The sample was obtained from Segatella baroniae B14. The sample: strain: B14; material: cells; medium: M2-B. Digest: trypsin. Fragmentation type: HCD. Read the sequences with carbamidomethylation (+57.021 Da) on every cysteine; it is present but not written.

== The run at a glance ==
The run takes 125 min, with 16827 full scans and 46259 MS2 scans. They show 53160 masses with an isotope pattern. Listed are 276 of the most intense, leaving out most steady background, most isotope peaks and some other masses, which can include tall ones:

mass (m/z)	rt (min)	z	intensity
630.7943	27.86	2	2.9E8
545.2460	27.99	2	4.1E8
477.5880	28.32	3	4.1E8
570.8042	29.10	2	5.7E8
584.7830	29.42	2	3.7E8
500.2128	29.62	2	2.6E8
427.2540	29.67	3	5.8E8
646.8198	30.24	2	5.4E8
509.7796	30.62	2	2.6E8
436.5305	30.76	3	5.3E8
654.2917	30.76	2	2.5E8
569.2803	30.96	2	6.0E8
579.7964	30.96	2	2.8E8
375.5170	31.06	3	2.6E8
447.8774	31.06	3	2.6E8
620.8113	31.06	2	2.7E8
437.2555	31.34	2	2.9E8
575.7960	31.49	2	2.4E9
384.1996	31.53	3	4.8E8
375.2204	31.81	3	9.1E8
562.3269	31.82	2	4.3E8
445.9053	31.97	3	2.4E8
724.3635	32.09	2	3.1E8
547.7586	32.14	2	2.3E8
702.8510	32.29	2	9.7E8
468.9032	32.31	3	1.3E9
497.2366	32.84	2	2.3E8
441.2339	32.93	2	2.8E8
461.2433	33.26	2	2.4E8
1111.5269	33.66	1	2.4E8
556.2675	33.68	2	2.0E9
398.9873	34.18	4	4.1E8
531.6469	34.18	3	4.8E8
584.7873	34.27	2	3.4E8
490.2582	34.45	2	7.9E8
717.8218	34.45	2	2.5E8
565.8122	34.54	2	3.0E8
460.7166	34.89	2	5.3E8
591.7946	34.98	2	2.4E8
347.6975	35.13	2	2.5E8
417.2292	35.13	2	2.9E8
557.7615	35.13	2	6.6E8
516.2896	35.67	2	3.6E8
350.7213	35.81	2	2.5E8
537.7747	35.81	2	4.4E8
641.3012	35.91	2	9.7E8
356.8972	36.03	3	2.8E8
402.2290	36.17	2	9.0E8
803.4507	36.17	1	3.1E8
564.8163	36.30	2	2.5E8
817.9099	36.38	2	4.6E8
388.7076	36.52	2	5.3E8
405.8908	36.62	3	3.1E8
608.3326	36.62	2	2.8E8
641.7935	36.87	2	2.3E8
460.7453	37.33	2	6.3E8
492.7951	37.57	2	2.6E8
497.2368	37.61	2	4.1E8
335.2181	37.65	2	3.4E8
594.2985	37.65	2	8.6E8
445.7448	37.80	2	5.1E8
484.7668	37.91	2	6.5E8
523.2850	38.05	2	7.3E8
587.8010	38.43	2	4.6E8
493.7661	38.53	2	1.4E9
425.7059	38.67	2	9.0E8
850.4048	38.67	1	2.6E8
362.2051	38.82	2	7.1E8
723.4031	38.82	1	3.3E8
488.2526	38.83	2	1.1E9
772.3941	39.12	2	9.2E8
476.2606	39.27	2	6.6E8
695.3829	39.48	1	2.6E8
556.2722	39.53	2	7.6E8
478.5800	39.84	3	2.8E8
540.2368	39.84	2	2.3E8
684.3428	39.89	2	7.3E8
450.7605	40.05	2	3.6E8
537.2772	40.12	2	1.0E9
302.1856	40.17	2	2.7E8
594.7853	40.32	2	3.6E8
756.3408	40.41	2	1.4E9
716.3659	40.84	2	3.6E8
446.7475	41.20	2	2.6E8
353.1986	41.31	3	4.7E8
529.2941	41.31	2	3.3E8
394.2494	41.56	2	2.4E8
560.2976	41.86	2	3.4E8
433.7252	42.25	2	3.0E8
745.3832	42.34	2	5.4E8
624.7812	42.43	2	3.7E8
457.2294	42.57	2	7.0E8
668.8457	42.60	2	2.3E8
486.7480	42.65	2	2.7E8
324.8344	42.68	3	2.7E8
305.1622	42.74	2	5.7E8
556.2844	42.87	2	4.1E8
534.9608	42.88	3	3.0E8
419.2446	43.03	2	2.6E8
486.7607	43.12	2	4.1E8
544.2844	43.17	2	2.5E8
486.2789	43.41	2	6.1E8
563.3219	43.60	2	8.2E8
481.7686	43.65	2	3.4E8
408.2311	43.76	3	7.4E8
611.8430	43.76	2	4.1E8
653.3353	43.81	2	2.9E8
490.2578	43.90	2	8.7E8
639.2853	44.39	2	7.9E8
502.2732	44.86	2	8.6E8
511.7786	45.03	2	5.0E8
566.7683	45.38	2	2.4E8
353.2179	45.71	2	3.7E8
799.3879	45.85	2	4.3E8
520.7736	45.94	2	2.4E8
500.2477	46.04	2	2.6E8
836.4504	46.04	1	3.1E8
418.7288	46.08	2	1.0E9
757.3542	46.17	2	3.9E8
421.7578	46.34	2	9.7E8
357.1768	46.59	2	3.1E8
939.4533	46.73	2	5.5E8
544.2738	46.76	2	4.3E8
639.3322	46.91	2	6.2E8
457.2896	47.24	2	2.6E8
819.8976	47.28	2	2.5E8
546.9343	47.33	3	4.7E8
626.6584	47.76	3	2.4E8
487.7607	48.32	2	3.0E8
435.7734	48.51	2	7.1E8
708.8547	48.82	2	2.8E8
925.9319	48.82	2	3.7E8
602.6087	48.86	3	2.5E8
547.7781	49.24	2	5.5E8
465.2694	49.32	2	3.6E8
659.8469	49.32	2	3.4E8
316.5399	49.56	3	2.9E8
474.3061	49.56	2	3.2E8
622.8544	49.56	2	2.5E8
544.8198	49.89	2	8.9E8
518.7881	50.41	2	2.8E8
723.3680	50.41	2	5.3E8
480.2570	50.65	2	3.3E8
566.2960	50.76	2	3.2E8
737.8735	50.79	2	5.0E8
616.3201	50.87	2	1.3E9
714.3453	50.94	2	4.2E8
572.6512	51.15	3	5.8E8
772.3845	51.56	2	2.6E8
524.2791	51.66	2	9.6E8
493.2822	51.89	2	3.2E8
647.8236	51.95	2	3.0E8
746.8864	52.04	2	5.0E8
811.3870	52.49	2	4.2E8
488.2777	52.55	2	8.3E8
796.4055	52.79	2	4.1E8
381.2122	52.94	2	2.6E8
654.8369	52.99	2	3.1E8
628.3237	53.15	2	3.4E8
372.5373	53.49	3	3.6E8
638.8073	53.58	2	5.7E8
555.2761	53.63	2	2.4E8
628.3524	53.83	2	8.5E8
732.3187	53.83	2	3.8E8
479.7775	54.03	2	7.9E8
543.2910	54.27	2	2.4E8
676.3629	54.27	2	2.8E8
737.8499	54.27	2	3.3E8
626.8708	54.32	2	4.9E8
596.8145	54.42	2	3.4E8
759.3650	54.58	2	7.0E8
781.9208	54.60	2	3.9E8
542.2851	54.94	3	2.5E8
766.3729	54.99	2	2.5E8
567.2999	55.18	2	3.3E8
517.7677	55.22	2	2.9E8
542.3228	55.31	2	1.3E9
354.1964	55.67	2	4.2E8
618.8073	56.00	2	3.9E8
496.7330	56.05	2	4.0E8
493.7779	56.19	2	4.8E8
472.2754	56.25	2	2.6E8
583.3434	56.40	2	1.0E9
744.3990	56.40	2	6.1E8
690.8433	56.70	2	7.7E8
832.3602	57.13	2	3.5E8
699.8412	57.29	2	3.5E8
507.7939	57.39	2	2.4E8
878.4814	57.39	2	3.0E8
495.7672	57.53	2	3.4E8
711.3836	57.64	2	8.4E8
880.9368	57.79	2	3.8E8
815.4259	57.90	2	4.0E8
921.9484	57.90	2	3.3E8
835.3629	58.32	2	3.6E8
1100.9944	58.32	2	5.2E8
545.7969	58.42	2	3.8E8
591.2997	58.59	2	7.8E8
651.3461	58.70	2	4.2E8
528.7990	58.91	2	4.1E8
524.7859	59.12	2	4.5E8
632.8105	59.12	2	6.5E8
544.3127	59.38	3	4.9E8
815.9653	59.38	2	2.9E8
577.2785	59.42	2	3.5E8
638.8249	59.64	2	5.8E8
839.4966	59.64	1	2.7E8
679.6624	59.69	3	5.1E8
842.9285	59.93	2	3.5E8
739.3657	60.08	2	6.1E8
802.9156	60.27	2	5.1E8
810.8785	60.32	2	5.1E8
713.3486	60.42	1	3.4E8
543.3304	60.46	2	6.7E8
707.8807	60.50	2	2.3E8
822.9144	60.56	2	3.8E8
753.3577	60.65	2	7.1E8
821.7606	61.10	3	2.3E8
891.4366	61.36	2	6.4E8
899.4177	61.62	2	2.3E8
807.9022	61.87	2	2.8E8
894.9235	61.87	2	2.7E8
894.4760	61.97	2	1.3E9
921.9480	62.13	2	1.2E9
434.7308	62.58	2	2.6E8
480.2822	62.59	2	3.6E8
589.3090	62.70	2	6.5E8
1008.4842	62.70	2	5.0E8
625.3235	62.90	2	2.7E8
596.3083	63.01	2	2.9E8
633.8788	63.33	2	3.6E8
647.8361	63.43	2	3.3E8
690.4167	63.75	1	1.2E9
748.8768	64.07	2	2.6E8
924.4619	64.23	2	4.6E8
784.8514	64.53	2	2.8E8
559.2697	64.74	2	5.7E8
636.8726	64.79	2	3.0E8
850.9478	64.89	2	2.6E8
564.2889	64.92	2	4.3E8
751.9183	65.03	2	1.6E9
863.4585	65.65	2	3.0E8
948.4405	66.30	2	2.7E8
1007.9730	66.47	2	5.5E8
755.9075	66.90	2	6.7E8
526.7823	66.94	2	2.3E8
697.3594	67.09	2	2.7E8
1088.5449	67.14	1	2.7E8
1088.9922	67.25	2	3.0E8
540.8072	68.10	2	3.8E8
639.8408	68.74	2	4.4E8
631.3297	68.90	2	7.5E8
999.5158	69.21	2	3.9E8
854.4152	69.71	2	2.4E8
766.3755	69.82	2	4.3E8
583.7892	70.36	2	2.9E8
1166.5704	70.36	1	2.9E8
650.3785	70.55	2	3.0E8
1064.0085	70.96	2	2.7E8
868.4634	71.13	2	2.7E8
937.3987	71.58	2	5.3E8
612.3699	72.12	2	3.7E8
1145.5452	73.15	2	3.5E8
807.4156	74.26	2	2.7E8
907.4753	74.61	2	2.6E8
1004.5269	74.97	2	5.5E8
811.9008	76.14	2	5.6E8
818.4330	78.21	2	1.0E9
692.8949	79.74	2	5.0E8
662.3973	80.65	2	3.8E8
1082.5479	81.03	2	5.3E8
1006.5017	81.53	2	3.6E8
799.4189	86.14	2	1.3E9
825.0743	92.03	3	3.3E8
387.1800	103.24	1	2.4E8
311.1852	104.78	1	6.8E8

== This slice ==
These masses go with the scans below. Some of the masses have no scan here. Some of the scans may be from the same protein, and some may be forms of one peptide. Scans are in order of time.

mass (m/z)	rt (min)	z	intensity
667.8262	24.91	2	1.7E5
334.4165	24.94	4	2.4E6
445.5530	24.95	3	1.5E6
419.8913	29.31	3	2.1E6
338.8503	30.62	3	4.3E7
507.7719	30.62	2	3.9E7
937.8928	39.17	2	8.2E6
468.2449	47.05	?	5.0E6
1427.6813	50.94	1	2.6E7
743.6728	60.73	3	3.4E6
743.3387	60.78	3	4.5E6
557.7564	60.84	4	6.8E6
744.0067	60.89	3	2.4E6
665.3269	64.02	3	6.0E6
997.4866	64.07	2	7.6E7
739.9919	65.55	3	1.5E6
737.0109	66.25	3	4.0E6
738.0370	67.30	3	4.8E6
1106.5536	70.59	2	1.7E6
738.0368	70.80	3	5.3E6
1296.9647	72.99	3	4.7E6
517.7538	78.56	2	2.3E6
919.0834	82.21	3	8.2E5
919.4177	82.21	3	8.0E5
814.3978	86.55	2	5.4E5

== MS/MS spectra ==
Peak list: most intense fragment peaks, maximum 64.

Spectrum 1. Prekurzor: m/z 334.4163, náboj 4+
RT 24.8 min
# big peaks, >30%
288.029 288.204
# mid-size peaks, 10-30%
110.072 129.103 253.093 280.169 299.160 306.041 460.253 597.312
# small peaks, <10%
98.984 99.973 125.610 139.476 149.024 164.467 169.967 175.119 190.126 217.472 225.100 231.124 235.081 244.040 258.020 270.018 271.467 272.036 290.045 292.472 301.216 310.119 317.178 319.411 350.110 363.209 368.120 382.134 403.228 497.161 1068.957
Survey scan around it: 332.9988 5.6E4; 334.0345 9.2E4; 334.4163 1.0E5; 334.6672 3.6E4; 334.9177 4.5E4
Fragment assignments: 175.119 (y1), 288.204 (y2), 403.228 (y3), 460.253 (y4), 597.312 (y5), 299.160 (y5 2+), 363.209 (y6 2+), 280.169 (y7 3+), 253.093 (b2), 368.120 (b3), 497.161 (b4), 292.472 (b7 3+), 235.081 (b2-H2O), 350.110 (b3-H2O), 225.100 (a2), 382.134 (internal HDE), 110.072 (imm. H)
Top hit: DHDEIKHGDIR
Conf.: secure

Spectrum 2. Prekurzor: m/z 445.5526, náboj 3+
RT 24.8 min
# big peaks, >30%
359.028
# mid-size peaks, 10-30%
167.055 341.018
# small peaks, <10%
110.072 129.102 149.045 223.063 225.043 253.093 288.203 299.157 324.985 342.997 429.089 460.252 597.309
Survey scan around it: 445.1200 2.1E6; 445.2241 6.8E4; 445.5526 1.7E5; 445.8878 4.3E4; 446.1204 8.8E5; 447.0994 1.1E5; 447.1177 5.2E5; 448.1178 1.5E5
Same neutral mass as scan 1, in a different charge state and at about the same time. The peaks in common include scan 1's b2, y2, y4, y5 and y5 2+.
Fragment assignments: 288.203 (y2), 460.252 (y4), 597.309 (y5), 299.157 (y5 2+), 253.093 (b2), 110.072 (imm. H)
Top hit: DHDEIKHGDIR
Conf.: probable

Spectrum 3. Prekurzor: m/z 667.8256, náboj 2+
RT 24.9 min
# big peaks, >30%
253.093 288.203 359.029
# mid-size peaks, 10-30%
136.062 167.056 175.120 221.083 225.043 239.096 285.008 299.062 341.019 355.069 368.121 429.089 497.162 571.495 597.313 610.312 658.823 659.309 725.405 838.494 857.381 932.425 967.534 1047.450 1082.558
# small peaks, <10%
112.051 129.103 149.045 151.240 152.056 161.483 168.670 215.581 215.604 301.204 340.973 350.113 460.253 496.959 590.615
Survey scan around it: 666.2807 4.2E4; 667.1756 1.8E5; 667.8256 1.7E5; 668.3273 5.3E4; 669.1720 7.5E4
Same neutral mass as scan 1, in a different charge state and at about the same time. The peaks in common include scan 1's b2, b3, b4, y1, y2, y4 and y5.
Fragment assignments: 175.120 (y1), 288.203 (y2), 460.253 (y4), 597.313 (y5), 725.405 (y6), 838.494 (y7), 967.534 (y8), 1082.558 (y9), 610.312 (y10 2+), 253.093 (b2), 368.121 (b3), 497.162 (b4), 932.425 (b8), 1047.450 (b9), 350.113 (b3-H2O), 857.381 (b7-H2O), 658.823 (prec-H2O 2+), 659.309 (prec-NH3 2+)
Top hit: DHDEIKHGDIR
Conf.: secure

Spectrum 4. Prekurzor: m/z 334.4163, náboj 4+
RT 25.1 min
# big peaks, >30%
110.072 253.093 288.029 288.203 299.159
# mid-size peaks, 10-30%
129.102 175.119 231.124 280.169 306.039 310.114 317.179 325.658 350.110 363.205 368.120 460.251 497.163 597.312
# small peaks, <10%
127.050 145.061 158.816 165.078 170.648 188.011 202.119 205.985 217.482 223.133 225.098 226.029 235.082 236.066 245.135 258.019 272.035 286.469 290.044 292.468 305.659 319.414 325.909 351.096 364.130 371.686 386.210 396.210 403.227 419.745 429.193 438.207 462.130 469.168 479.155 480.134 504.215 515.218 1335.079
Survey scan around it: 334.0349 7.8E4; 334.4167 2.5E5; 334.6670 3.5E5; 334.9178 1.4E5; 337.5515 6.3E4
Same precursor as scan 1 and at about the same time. Shared peaks include scan 1's y1, y2, y3, y4, y5, y5 2+, y6 2+ and y7 3+.
Fragment assignments: 175.119 (y1), 288.203 (y2), 403.227 (y3), 202.119 (y3 2+), 460.251 (y4), 597.312 (y5), 299.159 (y5 2+), 363.205 (y6 2+), 419.745 (y7 2+), 280.169 (y7 3+), 305.659 (y10 4+), 253.093 (b2), 127.050 (b2 2+), 368.120 (b3), 497.163 (b4), 438.207 (b7 2+), 292.468 (b7 3+), 235.082 (b2-H2O), 350.110 (b3-H2O), 479.155 (b4-H2O), 515.218 (b9-H2O 2+), 225.098 (a2), 469.168 (a4), 310.114 (internal HGD), 110.072 (imm. H)
Top hit: DHDEIKHGDIR
Conf.: secure

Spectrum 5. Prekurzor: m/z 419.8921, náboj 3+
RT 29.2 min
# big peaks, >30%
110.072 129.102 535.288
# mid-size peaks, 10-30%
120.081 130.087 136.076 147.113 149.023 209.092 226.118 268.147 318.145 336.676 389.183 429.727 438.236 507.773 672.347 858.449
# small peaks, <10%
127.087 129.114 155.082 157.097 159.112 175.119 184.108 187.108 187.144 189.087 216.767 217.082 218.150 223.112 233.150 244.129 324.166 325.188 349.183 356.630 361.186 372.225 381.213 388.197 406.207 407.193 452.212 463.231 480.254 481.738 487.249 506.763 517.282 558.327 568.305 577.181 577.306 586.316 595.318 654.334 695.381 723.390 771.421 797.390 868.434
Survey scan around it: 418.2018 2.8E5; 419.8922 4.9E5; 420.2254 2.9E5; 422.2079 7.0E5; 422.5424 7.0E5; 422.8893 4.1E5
Fragment assignments: 147.113 (y1), 507.773 (y9 2+), 157.097 (b2), 244.129 (b3), 480.254 (b5), 577.306 (b6), 797.390 (b8), 868.434 (b9), 130.087 (y1-NH3), 372.225 (y3-H2O), 187.108 (y3-NH3 2+), 226.118 (b3-H2O), 325.188 (b4-H2O), 129.102 (a2), 127.087 (internal PG-CO), 155.082 (internal PG), 318.145 (internal PGY), 324.166 (internal SVH), 389.183 (internal PGYA), 110.072 (imm. H), 136.076 (imm. Y)
Top hit: GVSVHPGYAKDK
Conf.: favoured

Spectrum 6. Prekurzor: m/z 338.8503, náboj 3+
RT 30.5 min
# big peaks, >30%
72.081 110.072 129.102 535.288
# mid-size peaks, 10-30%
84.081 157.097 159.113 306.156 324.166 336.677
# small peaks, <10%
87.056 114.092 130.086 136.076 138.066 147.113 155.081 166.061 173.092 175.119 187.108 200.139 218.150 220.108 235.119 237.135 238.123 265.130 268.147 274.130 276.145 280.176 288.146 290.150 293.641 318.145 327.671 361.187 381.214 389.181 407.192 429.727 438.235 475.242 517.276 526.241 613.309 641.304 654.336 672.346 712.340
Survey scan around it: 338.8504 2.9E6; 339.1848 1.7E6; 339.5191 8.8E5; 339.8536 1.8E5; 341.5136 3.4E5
Fragment assignments: 147.113 (y1), 218.150 (y2), 381.214 (y3), 438.235 (y4), 535.288 (y5), 268.147 (y5 2+), 672.346 (y6), 336.677 (y6 2+), 429.727 (y8 2+), 157.097 (b2), 130.086 (y1-NH3), 200.139 (y2-H2O), 129.102 (a2), 155.081 (internal PG), 159.113 (internal VS-CO), 187.108 (internal VS), 235.119 (internal HP), 237.135 (internal VH), 306.156 (internal SVH-H2O), 318.145 (internal PGY), 324.166 (internal SVH), 389.181 (internal PGYA), 72.081 (imm. V), 84.081 (imm. K-NH3), 110.072 (imm. H), 136.076 (imm. Y)
Top hit: GVSVHPGYAK
Conf.: secure

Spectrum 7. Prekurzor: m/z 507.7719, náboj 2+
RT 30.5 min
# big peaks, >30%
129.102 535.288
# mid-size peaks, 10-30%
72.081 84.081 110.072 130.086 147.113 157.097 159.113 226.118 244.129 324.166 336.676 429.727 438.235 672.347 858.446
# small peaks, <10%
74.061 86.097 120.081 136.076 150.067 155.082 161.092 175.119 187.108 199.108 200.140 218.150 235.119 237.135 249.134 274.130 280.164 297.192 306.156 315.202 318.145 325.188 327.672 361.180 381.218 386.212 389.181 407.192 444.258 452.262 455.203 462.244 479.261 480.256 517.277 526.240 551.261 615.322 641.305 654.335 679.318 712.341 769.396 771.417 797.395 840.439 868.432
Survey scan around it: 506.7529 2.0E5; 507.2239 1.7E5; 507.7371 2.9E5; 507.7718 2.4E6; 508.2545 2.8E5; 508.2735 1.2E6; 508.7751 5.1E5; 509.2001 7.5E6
Same neutral mass as scan 6, at another charge and at about the same time. Recurring here: that scan's y1, y2, y3, y4, y5, y6, y6 2+ and y8 2+.
Fragment assignments: 147.113 (y1), 218.150 (y2), 381.218 (y3), 438.235 (y4), 535.288 (y5), 672.347 (y6), 336.676 (y6 2+), 771.417 (y7), 386.212 (y7 2+), 858.446 (y8), 429.727 (y8 2+), 479.261 (y9 2+), 157.097 (b2), 244.129 (b3), 480.256 (b5), 797.395 (b8), 868.432 (b9), 130.086 (y1-NH3), 200.140 (y2-H2O), 840.439 (y8-H2O), 226.118 (b3-H2O), 325.188 (b4-H2O), 462.244 (b5-H2O), 129.102 (a2), 452.262 (a5), 769.396 (a8), 155.082 (internal PG), 159.113 (internal VS-CO), 187.108 (internal VS), 235.119 (internal HP), 237.135 (internal VH), 306.156 (internal SVH-H2O), 318.145 (internal PGY), 324.166 (internal SVH), 389.181 (internal PGYA), 455.203 (internal HPGY), 72.081 (imm. V), 84.081 (imm. K-NH3), 110.072 (imm. H), 136.076 (imm. Y)
Top hit: GVSVHPGYAK
Conf.: secure

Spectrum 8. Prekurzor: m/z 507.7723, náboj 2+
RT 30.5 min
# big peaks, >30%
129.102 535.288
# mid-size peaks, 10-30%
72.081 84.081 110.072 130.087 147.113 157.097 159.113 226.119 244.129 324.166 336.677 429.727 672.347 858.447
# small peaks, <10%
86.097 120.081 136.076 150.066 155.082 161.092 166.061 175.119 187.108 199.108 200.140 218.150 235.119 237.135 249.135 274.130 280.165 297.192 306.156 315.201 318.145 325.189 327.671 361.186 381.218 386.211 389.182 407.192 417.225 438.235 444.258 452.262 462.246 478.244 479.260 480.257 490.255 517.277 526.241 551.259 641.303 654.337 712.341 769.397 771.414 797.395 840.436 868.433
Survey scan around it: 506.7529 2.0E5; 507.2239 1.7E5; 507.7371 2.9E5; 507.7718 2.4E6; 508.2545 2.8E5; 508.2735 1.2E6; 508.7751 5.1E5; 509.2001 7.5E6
The same precursor as scan 7 and at about the same time. Shared peaks include scan 7's y5, y6, y6 2+, y7, y7 2+, y8, y8 2+ and y9 2+.
Fragment assignments: 147.113 (y1), 218.150 (y2), 381.218 (y3), 438.235 (y4), 535.288 (y5), 672.347 (y6), 336.677 (y6 2+), 771.414 (y7), 386.211 (y7 2+), 858.447 (y8), 429.727 (y8 2+), 479.260 (y9 2+), 157.097 (b2), 244.129 (b3), 480.257 (b5), 797.395 (b8), 868.433 (b9), 130.087 (y1-NH3), 200.140 (y2-H2O), 840.436 (y8-H2O), 226.119 (b3-H2O), 325.189 (b4-H2O), 462.246 (b5-H2O), 129.102 (a2), 452.262 (a5), 769.397 (a8), 155.082 (internal PG), 159.113 (internal VS-CO), 187.108 (internal VS), 235.119 (internal HP), 237.135 (internal VH), 306.156 (internal SVH-H2O), 318.145 (internal PGY), 324.166 (internal SVH), 389.182 (internal PGYA), 72.081 (imm. V), 84.081 (imm. K-NH3), 110.072 (imm. H), 136.076 (imm. Y)
Top hit: GVSVHPGYAK
Conf.: secure

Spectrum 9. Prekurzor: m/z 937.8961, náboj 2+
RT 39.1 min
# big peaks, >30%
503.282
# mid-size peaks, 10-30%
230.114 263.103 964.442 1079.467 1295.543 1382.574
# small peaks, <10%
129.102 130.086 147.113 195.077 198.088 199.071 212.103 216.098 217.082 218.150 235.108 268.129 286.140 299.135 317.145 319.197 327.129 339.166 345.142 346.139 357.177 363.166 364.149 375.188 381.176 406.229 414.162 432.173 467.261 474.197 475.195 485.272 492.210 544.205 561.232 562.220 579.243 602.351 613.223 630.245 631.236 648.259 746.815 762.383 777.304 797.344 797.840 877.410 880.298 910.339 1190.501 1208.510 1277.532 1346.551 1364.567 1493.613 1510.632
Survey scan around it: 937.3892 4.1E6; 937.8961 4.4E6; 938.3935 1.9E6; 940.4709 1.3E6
Fragment assignments: 147.113 (y1), 218.150 (y2), 319.197 (y3), 406.229 (y4), 503.282 (y5), 602.351 (y6), 762.383 (y7), 877.410 (y8), 964.442 (y9), 1079.467 (y10), 1208.510 (y11), 1295.543 (y12), 1382.574 (y13), 1510.632 (y14), 263.103 (b2), 364.149 (b3), 492.210 (b4), 579.243 (b5), 910.339 (b8), 129.102 (y1-H2O), 130.086 (y1-NH3), 485.272 (y5-H2O), 1190.501 (y11-H2O), 1277.532 (y12-H2O), 1364.567 (y13-H2O), 1493.613 (y14-NH3), 746.815 (y14-H2O 2+), 797.344 (y15-H2O 2+), 346.139 (b3-H2O), 474.197 (b4-H2O), 561.232 (b5-H2O), 562.220 (b5-NH3), 648.259 (b6-H2O), 777.304 (b7-H2O), 235.108 (a2), 198.088 (internal QS-H2O), 199.071 (internal DT-H2O), 212.103 (internal TQ-H2O), 216.098 (internal QS), 217.082 (internal DT), 230.114 (internal TQ), 268.129 (internal PST-H2O), 286.140 (internal PST), 299.135 (internal TQS-H2O), 317.145 (internal TQS), 327.129 (internal DTQ-H2O), 345.142 (internal DTQ), 357.177 (internal PSTA), 432.173 (internal DTQS), 797.840 (y15-H2O 2+ isotope)
Top hit: FDTQSSEDSDCVPSTAK via the M+1 peak
Conf.: secure

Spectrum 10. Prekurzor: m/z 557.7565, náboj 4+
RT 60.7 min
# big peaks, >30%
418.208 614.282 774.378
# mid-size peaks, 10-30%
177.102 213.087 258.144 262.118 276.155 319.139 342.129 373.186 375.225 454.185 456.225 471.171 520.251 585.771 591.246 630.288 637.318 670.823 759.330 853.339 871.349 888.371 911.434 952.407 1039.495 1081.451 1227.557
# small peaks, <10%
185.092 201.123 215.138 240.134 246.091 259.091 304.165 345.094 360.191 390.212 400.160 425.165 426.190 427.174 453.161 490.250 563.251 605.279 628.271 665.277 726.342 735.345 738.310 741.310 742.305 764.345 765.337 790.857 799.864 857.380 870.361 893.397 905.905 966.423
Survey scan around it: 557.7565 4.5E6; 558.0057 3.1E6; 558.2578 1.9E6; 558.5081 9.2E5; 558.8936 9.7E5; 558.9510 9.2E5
Fragment assignments: 276.155 (y2), 375.225 (y3), 490.250 (y4), 637.318 (y5), 774.378 (y6), 911.434 (y7), 456.225 (y7 2+), 1039.495 (y9), 520.251 (y9 2+), 585.771 (y10 2+), 1227.557 (y11), 614.282 (y11 2+), 670.823 (y12 2+), 735.345 (y13 2+), 799.864 (y14 2+), 857.380 (y15 2+), 905.905 (y16 2+), 304.165 (b3), 418.208 (b4), 630.288 (b6), 759.330 (b7), 888.371 (b8), 258.144 (y2-H2O), 605.279 (y11-H2O 2+), 726.342 (y13-H2O 2+), 790.857 (y14-H2O 2+), 742.305 (b7-NH3), 870.361 (b8-H2O), 871.349 (b8-NH3), 390.212 (a4), 185.092 (internal PD-CO), 213.087 (internal PD), 246.091 (internal GMG), 259.091 (internal EE), 262.118 (internal FN), 319.139 (internal GFN), 342.129 (internal PDE), 400.160 (internal HFD), 471.171 (internal PDEE)
Top hit: VGFNPDEEIGMGAHHFDVEK
Conf.: secure

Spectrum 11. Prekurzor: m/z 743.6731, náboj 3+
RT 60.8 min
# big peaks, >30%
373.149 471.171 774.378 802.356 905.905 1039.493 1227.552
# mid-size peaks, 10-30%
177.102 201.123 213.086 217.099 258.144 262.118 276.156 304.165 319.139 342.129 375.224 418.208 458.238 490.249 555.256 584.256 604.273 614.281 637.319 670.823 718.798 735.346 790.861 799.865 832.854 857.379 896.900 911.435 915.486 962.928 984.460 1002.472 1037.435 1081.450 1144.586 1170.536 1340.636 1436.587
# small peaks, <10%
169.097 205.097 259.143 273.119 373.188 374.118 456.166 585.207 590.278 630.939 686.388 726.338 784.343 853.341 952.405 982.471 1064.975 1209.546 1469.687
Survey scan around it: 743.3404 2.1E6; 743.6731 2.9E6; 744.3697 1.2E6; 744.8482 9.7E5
Fragment assignments: 276.156 (y2), 375.224 (y3), 490.249 (y4), 637.319 (y5), 774.378 (y6), 911.435 (y7), 982.471 (y8), 1039.493 (y9), 1170.536 (y10), 1227.552 (y11), 614.281 (y11 2+), 1340.636 (y12), 670.823 (y12 2+), 1469.687 (y13), 735.346 (y13 2+), 799.865 (y14 2+), 857.379 (y15 2+), 905.905 (y16 2+), 962.928 (y17 2+), 1064.975 (y19 2+), 304.165 (b3), 418.208 (b4), 258.144 (y2-H2O), 1209.546 (y11-H2O), 726.338 (y13-H2O 2+), 790.861 (y14-H2O 2+), 896.900 (y16-H2O 2+), 177.102 (internal GF-CO), 205.097 (internal GF), 213.086 (internal PD), 262.118 (internal FN), 319.139 (internal GFN), 342.129 (internal PDE), 374.118 (internal DEE), 471.171 (internal PDEE), 584.256 (internal PDEEI)
Top hit: VGFNPDEEIGMGAHHFDVEK via the M+1 peak
Conf.: secure

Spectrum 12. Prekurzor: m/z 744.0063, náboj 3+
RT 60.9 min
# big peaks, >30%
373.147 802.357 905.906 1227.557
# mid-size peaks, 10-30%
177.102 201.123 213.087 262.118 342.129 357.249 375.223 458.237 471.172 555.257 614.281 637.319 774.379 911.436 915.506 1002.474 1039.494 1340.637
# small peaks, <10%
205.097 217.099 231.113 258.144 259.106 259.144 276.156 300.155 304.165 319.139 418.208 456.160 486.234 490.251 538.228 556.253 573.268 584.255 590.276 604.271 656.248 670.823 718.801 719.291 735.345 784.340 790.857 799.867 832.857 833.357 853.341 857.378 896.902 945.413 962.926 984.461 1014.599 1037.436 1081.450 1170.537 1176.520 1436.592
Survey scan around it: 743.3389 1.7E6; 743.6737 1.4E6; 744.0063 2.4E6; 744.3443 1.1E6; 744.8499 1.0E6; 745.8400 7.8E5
Fragment assignments: 276.156 (y2), 375.223 (y3), 490.251 (y4), 637.319 (y5), 774.379 (y6), 911.436 (y7), 1039.494 (y9), 1170.537 (y10), 1227.557 (y11), 614.281 (y11 2+), 1340.637 (y12), 670.823 (y12 2+), 735.345 (y13 2+), 799.867 (y14 2+), 857.378 (y15 2+), 905.906 (y16 2+), 962.926 (y17 2+), 304.165 (b3), 418.208 (b4), 258.144 (y2-H2O), 790.857 (y14-H2O 2+), 896.902 (y16-H2O 2+), 300.155 (internal EIG), 319.139 (internal GFN), 342.129 (internal PDE), 471.172 (internal PDEE), 584.255 (internal PDEEI)
Top hit: VGFNPDEEIGMGAHHFDVEK via the M+2 peak
Conf.: secure

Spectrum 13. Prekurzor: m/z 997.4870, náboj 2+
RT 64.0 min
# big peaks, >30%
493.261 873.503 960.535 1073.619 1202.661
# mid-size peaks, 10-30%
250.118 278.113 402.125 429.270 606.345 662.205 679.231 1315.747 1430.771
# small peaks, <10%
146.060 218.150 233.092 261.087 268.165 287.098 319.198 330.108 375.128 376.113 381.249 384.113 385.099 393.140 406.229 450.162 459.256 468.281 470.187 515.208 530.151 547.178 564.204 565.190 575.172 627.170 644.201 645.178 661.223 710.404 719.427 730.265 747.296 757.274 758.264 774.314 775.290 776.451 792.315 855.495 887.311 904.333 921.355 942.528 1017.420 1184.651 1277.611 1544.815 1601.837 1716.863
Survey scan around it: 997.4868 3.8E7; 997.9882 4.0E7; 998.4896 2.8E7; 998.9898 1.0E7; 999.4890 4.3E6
Fragment assignments: 218.150 (y2), 319.198 (y3), 406.229 (y4), 493.261 (y5), 606.345 (y6), 719.427 (y7), 776.451 (y8), 873.503 (y9), 960.535 (y10), 1073.619 (y11), 1202.661 (y12), 1315.747 (y13), 1430.771 (y14), 1544.815 (y15), 1601.837 (y16), 1716.863 (y17), 278.113 (b2), 393.140 (b3), 450.162 (b4), 564.204 (b5), 679.231 (b6), 792.315 (b7), 921.355 (b8), 855.495 (y9-H2O), 942.528 (y10-H2O), 1184.651 (y12-H2O), 261.087 (b2-NH3), 375.128 (b3-H2O), 376.113 (b3-NH3), 547.178 (b5-NH3), 661.223 (b6-H2O), 662.205 (b6-NH3), 775.290 (b7-NH3), 904.333 (b8-NH3), 1017.420 (b9-NH3), 250.118 (a2), 268.165 (internal PGI), 287.098 (internal DGN), 381.249 (internal PGII), 402.125 (internal DGND), 468.281 (internal PGIIS)
Top hit: NYDGNDIELSPGIISSTAK
Conf.: secure

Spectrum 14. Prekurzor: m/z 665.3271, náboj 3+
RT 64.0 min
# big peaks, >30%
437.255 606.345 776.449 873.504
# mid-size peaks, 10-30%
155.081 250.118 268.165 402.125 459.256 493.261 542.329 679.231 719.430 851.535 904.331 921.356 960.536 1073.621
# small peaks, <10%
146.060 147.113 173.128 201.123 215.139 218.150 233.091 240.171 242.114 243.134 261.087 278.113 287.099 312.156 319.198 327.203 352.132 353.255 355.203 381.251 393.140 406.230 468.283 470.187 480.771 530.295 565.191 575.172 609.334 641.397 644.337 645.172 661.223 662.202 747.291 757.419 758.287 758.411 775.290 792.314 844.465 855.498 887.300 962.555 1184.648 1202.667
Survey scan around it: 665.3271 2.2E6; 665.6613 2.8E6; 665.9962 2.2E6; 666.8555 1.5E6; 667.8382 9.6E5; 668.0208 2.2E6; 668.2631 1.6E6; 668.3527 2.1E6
The same neutral mass as scan 13, at another charge and at about the same time. Recurring here: that scan's y5, y6, y7, y8, y9, y10, y11 and y12.
Fragment assignments: 147.113 (y1), 218.150 (y2), 319.198 (y3), 406.230 (y4), 493.261 (y5), 606.345 (y6), 719.430 (y7), 776.449 (y8), 873.504 (y9), 437.255 (y9 2+), 960.536 (y10), 480.771 (y10 2+), 1073.621 (y11), 1202.667 (y12), 278.113 (b2), 393.140 (b3), 679.231 (b6), 792.314 (b7), 921.356 (b8), 201.123 (y2-NH3), 855.498 (y9-H2O), 1184.648 (y12-H2O), 261.087 (b2-NH3), 661.223 (b6-H2O), 662.202 (b6-NH3), 775.290 (b7-NH3), 904.331 (b8-NH3), 250.118 (a2), 155.081 (internal PG), 215.139 (internal IE-CO), 242.114 (internal SPG), 243.134 (internal IE), 268.165 (internal PGI), 287.099 (internal DGN), 381.251 (internal PGII), 402.125 (internal DGND), 468.283 (internal PGIIS)
Top hit: NYDGNDIELSPGIISSTAK
Conf.: secure
Another precursor seems to contribute: MGTVTDIDGNFSLNAPAGSK, 3+, precursor 665.65. Ions: 459.256 (y5), 530.295 (y6), 644.337 (y7), 757.419 (y8)

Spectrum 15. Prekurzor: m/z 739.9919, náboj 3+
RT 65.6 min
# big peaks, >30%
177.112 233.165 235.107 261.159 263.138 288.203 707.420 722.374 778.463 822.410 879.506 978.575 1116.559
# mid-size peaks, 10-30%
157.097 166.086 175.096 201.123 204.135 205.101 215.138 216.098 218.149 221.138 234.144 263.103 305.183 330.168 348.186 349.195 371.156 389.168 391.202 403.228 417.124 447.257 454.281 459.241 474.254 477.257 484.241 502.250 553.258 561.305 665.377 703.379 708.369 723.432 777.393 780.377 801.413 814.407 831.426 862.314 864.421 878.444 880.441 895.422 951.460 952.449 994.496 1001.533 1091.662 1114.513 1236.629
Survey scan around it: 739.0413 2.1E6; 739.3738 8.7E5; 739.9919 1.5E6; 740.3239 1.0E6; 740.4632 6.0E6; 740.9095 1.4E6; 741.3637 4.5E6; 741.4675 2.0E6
Fragment assignments: 218.149 (y2), 305.183 (y3), 447.257 (y5), 561.305 (y6), 708.369 (y7), 822.410 (y8), 951.460 (y9), 1114.513 (y10), 862.314 (b9), 201.123 (y2-NH3), 205.101 (a2)
Top hit: TMDGGDLGDLEYENFNAASAK
Conf.: probable

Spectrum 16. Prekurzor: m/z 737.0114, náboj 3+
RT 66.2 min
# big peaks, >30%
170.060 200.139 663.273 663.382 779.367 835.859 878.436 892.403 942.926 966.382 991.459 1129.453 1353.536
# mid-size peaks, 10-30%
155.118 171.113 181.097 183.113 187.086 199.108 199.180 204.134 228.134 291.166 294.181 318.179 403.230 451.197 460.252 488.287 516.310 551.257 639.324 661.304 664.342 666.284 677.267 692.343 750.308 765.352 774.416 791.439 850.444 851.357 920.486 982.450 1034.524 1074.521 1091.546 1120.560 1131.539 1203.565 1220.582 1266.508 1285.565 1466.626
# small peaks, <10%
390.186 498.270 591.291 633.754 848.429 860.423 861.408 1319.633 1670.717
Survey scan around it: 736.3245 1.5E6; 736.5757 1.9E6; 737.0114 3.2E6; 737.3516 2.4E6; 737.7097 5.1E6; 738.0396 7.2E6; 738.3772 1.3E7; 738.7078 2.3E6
Fragment assignments: 204.134 (y2), 291.166 (y3), 451.197 (y4), 663.273 (y6), 750.308 (y7), 851.357 (y8), 966.382 (y9), 1129.453 (y10), 1266.508 (y11), 633.754 (y11 2+), 1353.536 (y12), 677.267 (y12 2+), 1466.626 (y13), 1670.717 (y15), 835.859 (y15 2+), 892.403 (y16 2+), 942.926 (y17 2+), 991.459 (y18 2+), 661.304 (y18 3+), 228.134 (b2), 982.450 (y18-H2O 2+), 200.139 (a2), 181.097 (internal PT-H2O), 199.108 (internal PT), 318.179 (internal IGF)
Top hit: NIPTIGFISHYDTSPDCSGK
Conf.: secure
Another precursor seems to contribute: LGEHNIDVLEGNEQFINAAK, 3+, precursor 737.70. Ions: 171.113 (b2), 403.230 (y4), 516.310 (y5), 551.257 (b5), 663.382 (y6), 664.342 (b6), 779.367 (b7), 791.439 (y7), 878.436 (b8), 920.486 (y8), 1034.524 (y9), 1091.546 (y10), 1120.560 (b10), 1220.582 (y11)

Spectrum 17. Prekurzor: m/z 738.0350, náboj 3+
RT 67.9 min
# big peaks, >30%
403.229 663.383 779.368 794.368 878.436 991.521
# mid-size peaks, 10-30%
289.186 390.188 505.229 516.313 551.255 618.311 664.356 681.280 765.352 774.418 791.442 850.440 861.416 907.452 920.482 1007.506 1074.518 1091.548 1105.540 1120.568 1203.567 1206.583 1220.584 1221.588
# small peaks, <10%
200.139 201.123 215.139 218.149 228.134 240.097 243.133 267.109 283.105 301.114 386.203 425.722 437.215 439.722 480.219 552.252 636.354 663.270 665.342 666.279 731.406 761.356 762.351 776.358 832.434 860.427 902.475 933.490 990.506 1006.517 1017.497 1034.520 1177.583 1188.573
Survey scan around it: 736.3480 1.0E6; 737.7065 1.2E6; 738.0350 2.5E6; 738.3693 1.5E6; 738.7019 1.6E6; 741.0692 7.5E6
Fragment assignments: 505.229 (y5), 618.311 (y6), 731.406 (y7), 832.434 (y8), 933.490 (y9), 990.506 (y10), 1105.540 (y11), 1206.583 (y12), 267.109 (b2), 437.215 (b4), 681.280 (b6), 794.368 (b7), 907.452 (b8), 1006.517 (b9), 1188.573 (y12-H2O), 663.270 (b6-H2O), 776.358 (b7-H2O)
Top hit: EHIGEDLIVTDGTTLLGADDK
Conf.: secure
Another precursor seems to contribute: LGEHNIDVLEGNEQFINAAK, 3+, precursor 737.71. Ions: 218.149 (y2), 289.186 (y3), 403.229 (y4), 516.313 (y5), 551.255 (b5), 663.383 (y6), 779.368 (b7), 791.442 (y7), 878.436 (b8), 920.482 (y8), 991.521 (b9), 1034.520 (y9), 1091.548 (y10), 1120.568 (b10), 1177.583 (b11), 1220.584 (y11)

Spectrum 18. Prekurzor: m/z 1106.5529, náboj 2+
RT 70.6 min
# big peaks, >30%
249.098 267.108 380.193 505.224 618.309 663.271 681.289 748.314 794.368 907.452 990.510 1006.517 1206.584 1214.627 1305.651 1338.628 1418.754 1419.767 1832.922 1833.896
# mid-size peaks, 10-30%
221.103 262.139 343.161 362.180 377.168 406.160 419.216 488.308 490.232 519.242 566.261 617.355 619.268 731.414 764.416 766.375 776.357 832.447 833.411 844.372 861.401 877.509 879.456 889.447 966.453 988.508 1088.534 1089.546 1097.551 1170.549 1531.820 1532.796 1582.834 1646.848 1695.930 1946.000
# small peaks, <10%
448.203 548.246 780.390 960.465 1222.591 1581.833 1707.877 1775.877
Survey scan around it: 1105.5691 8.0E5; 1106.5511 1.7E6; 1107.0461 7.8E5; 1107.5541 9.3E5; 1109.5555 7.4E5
The same neutral mass as scan 17, in a different charge state, but 3 min later. The peaks in common include that scan's b7, b8, b9, y5, y6, y8, y10 and y12.
Fragment assignments: 262.139 (y2), 377.168 (y3), 448.203 (y4), 505.224 (y5), 618.309 (y6), 832.447 (y8), 990.510 (y10), 1206.584 (y12), 1305.651 (y13), 1531.820 (y15), 1646.848 (y16), 1775.877 (y17), 1832.922 (y18), 1946.000 (y19), 267.108 (b2), 380.193 (b3), 566.261 (b5), 681.289 (b6), 794.368 (b7), 907.452 (b8), 1006.517 (b9), 1222.591 (b11), 1707.877 (b16), 249.098 (b2-H2O), 362.180 (b3-H2O), 548.246 (b5-H2O), 663.271 (b6-H2O), 776.357 (b7-H2O), 889.447 (b8-H2O), 988.508 (b9-H2O), 1089.546 (b10-H2O), 766.375 (a7), 879.456 (a8), 1097.551 (prec-H2O 2+)
Top hit: EHIGEDLIVTDGTTLLGADDK
Conf.: secure

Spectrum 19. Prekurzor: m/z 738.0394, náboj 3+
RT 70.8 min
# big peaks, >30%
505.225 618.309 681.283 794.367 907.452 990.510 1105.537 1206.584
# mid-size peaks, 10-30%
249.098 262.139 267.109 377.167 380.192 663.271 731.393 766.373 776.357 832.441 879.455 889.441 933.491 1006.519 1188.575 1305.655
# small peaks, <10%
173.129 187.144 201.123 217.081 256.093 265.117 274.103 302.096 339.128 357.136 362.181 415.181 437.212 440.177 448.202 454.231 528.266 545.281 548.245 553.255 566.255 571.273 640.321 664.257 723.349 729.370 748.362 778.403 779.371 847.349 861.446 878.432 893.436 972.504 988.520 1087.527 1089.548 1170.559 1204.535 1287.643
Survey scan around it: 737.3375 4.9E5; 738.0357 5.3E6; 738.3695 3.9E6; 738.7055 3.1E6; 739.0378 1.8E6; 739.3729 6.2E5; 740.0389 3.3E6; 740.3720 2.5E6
The same neutral mass as scan 18, in a different charge state and at about the same time. The peaks in common include scan 18's y3, y4, y5, y6, y8, y10, y12 and y13.
Fragment assignments: 262.139 (y2), 377.167 (y3), 448.202 (y4), 505.225 (y5), 618.309 (y6), 731.393 (y7), 832.441 (y8), 933.491 (y9), 990.510 (y10), 1105.537 (y11), 1206.584 (y12), 1305.655 (y13), 267.109 (b2), 380.192 (b3), 437.212 (b4), 566.255 (b5), 681.283 (b6), 794.367 (b7), 907.452 (b8), 454.231 (b8 2+), 1006.519 (b9), 972.504 (y10-H2O), 1087.527 (y11-H2O), 1188.575 (y12-H2O), 1287.643 (y13-H2O), 249.098 (b2-H2O), 362.181 (b3-H2O), 548.245 (b5-H2O), 663.271 (b6-H2O), 776.357 (b7-H2O), 889.441 (b8-H2O), 1089.548 (b10-H2O), 545.281 (b10-H2O 2+), 766.373 (a7), 879.455 (a8), 173.129 (internal VT-CO), 201.123 (internal VT), 217.081 (internal TD), 256.093 (internal TDG-H2O), 274.103 (internal TDG), 302.096 (internal GED), 415.181 (internal IGED)
Top hit: EHIGEDLIVTDGTTLLGADDK
Conf.: secure

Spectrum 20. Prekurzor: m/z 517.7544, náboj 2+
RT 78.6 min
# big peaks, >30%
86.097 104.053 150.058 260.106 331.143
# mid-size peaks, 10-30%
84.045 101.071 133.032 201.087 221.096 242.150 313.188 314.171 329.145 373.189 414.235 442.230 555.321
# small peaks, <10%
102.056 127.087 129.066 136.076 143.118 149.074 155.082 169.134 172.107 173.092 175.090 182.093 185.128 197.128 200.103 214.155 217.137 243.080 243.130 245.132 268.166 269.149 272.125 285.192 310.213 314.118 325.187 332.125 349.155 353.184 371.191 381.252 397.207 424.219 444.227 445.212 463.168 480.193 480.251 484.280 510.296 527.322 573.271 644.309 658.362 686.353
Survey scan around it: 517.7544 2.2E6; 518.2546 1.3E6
Fragment assignments: 150.058 (y1), 221.096 (y2), 349.155 (y3), 480.193 (y4), 129.066 (b2), 242.150 (b3), 313.188 (b4), 442.230 (b5), 686.353 (b7), 331.143 (y3-H2O), 332.125 (y3-NH3), 463.168 (y4-NH3), 424.219 (b5-H2O), 101.071 (a2), 214.155 (a3), 285.192 (a4), 414.235 (a5), 658.362 (a7), 172.107 (internal QA-CO), 173.092 (internal AE-CO), 185.128 (internal IA), 200.103 (internal QA), 201.087 (internal AE), 217.137 (internal IM-CO), 245.132 (internal IM), 260.106 (internal MQ), 314.171 (internal IAE), 371.191 (internal GIAE), 373.189 (internal IMQ), 444.227 (internal IMQA), 445.212 (internal AEIM), 84.045 (imm. E-H2O), 86.097 (imm. L/I), 102.056 (imm. E), 104.053 (imm. M)
Top hit: AGIAEIMQAM
Conf.: secure

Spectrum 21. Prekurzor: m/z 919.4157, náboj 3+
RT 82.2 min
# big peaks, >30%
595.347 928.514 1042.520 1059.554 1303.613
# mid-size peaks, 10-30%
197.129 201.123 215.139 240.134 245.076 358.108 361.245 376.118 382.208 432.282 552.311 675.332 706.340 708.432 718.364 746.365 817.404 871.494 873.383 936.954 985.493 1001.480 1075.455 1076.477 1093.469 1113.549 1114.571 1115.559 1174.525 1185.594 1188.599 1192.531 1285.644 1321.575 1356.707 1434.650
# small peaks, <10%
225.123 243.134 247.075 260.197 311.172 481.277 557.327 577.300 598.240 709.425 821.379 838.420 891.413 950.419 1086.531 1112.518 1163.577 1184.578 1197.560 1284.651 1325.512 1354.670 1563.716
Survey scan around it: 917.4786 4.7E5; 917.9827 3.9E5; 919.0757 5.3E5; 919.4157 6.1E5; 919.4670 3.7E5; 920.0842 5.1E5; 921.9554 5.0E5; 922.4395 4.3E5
Fragment assignments: 260.197 (y2), 361.245 (y3), 432.282 (y4), 595.347 (y5), 708.432 (y6), 871.494 (y7), 928.514 (y8), 1059.554 (y9), 1188.599 (y10), 1563.716 (y13), 243.134 (b2), 891.413 (b7), 1093.469 (b9), 1192.531 (b10), 1321.575 (b11), 1042.520 (y9-NH3), 225.123 (b2-H2O), 598.240 (b5-H2O), 1075.455 (b9-H2O), 1174.525 (b10-H2O), 215.139 (a2), 245.076 (internal ED), 247.075 (internal MD), 358.108 (internal EMD-H2O), 376.118 (internal EMD)
Top hit: ELEDEKFSDVEMDEMGYIYATLK via the M+1 peak
Conf.: secure

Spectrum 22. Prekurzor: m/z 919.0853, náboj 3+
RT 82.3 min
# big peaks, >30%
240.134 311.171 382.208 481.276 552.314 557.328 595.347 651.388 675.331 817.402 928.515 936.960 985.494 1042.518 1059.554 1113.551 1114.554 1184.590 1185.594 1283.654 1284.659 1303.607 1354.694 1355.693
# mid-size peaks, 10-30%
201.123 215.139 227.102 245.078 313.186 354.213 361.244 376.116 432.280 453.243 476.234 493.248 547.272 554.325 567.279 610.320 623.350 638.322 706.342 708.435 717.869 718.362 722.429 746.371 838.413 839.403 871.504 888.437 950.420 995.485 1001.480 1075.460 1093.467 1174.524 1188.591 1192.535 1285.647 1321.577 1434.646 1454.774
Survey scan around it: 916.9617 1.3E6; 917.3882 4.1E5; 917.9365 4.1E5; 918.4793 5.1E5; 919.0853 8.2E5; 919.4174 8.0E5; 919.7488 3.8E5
Fragment assignments: 361.244 (y3), 432.280 (y4), 595.347 (y5), 708.435 (y6), 871.504 (y7), 928.515 (y8), 1059.554 (y9), 1188.591 (y10), 1303.607 (y11), 1434.646 (y12), 1093.467 (b9), 1192.535 (b10), 1321.577 (b11), 1042.518 (y9-NH3), 1075.460 (b9-H2O), 1174.524 (b10-H2O), 215.139 (a2), 376.116 (internal EMD)
Top hit: ELEDEKFSDVEMDEMGYIYATLK
Conf.: secure

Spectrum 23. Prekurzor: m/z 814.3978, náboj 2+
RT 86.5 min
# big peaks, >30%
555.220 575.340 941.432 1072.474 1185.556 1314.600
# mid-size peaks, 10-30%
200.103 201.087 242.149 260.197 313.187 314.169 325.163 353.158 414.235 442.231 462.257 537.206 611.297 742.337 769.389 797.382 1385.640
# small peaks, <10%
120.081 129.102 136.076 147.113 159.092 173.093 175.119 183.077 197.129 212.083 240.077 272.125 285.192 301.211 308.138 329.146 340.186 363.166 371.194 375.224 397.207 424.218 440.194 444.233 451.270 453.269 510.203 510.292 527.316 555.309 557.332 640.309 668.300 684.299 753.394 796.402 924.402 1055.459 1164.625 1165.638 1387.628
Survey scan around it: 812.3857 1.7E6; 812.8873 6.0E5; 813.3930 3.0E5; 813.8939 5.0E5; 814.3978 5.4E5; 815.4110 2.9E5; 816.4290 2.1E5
Fragment assignments: 175.119 (y1), 451.270 (y3), 611.297 (y4), 742.337 (y5), 941.432 (y7), 1072.474 (y8), 1185.556 (y9), 1314.600 (y10), 1385.640 (y11), 242.149 (b3), 313.187 (b4), 442.231 (b5), 555.309 (b6), 924.402 (y7-NH3), 424.218 (b5-H2O), 796.402 (b8-H2O), 797.382 (b8-NH3), 285.192 (a4), 414.235 (a5), 527.316 (a6), 173.093 (internal AE-CO), 183.077 (internal AE-H2O), 200.103 (internal QA), 201.087 (internal AE), 314.169 (internal IAE), 371.194 (internal GIAE), 136.076 (imm. Y)
Top hit: AGIAEIMQAMCYLR via the M+1 peak
Conf.: secure

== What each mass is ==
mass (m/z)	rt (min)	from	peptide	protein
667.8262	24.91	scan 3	DHDEIKHGDIR	pepT
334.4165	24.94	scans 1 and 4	DHDEIKHGDIR	pepT
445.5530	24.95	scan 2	DHDEIKHGDIR	pepT
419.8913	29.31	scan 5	GVSVHPGYAKDK (uncertain)	pepT, if the peptide is right
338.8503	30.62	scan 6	GVSVHPGYAK	pepT
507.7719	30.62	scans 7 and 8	GVSVHPGYAK	pepT
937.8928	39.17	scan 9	FDTQSSEDSDCVPSTAK via the M+1 peak	pepT
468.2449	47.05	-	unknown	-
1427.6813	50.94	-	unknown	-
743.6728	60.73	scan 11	VGFNPDEEIGMGAHHFDVEK via the M+1 peak	pepT
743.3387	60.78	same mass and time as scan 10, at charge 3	VGFNPDEEIGMGAHHFDVEK	pepT
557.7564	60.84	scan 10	VGFNPDEEIGMGAHHFDVEK	pepT
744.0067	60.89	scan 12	VGFNPDEEIGMGAHHFDVEK via the M+2 peak	pepT
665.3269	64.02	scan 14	NYDGNDIELSPGIISSTAK	pepT
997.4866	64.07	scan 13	NYDGNDIELSPGIISSTAK	pepT
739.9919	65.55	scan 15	TMDGGDLGDLEYENFNAASAK	pepT
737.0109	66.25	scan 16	NIPTIGFISHYDTSPDCSGK	pepT
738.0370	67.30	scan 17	EHIGEDLIVTDGTTLLGADDK	pepT
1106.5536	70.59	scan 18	EHIGEDLIVTDGTTLLGADDK	pepT
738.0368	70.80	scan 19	EHIGEDLIVTDGTTLLGADDK	pepT
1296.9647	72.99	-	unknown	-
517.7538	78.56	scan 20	AGIAEIMQAM	pepT
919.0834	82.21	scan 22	ELEDEKFSDVEMDEMGYIYATLK	pepT
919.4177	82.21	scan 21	ELEDEKFSDVEMDEMGYIYATLK via the M+1 peak	pepT
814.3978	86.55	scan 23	AGIAEIMQAMCYLR via the M+1 peak	pepT

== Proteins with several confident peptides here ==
- Scans 1, 2, 3, 4, 6, 7, 8, 9, 10, 11, 12, 13, 14, 15, 16, 17, 18, 19, 20, 21, 22 and 23: 11 peptides of Peptidase T (pepT, D8DUS1, Segatella baroniae). These scans cover residues 13-29, 40-62, 68-87, 96-114, 120-185, 193-213 and 218-227 of its 407 residues. Scan 5 may belong here too.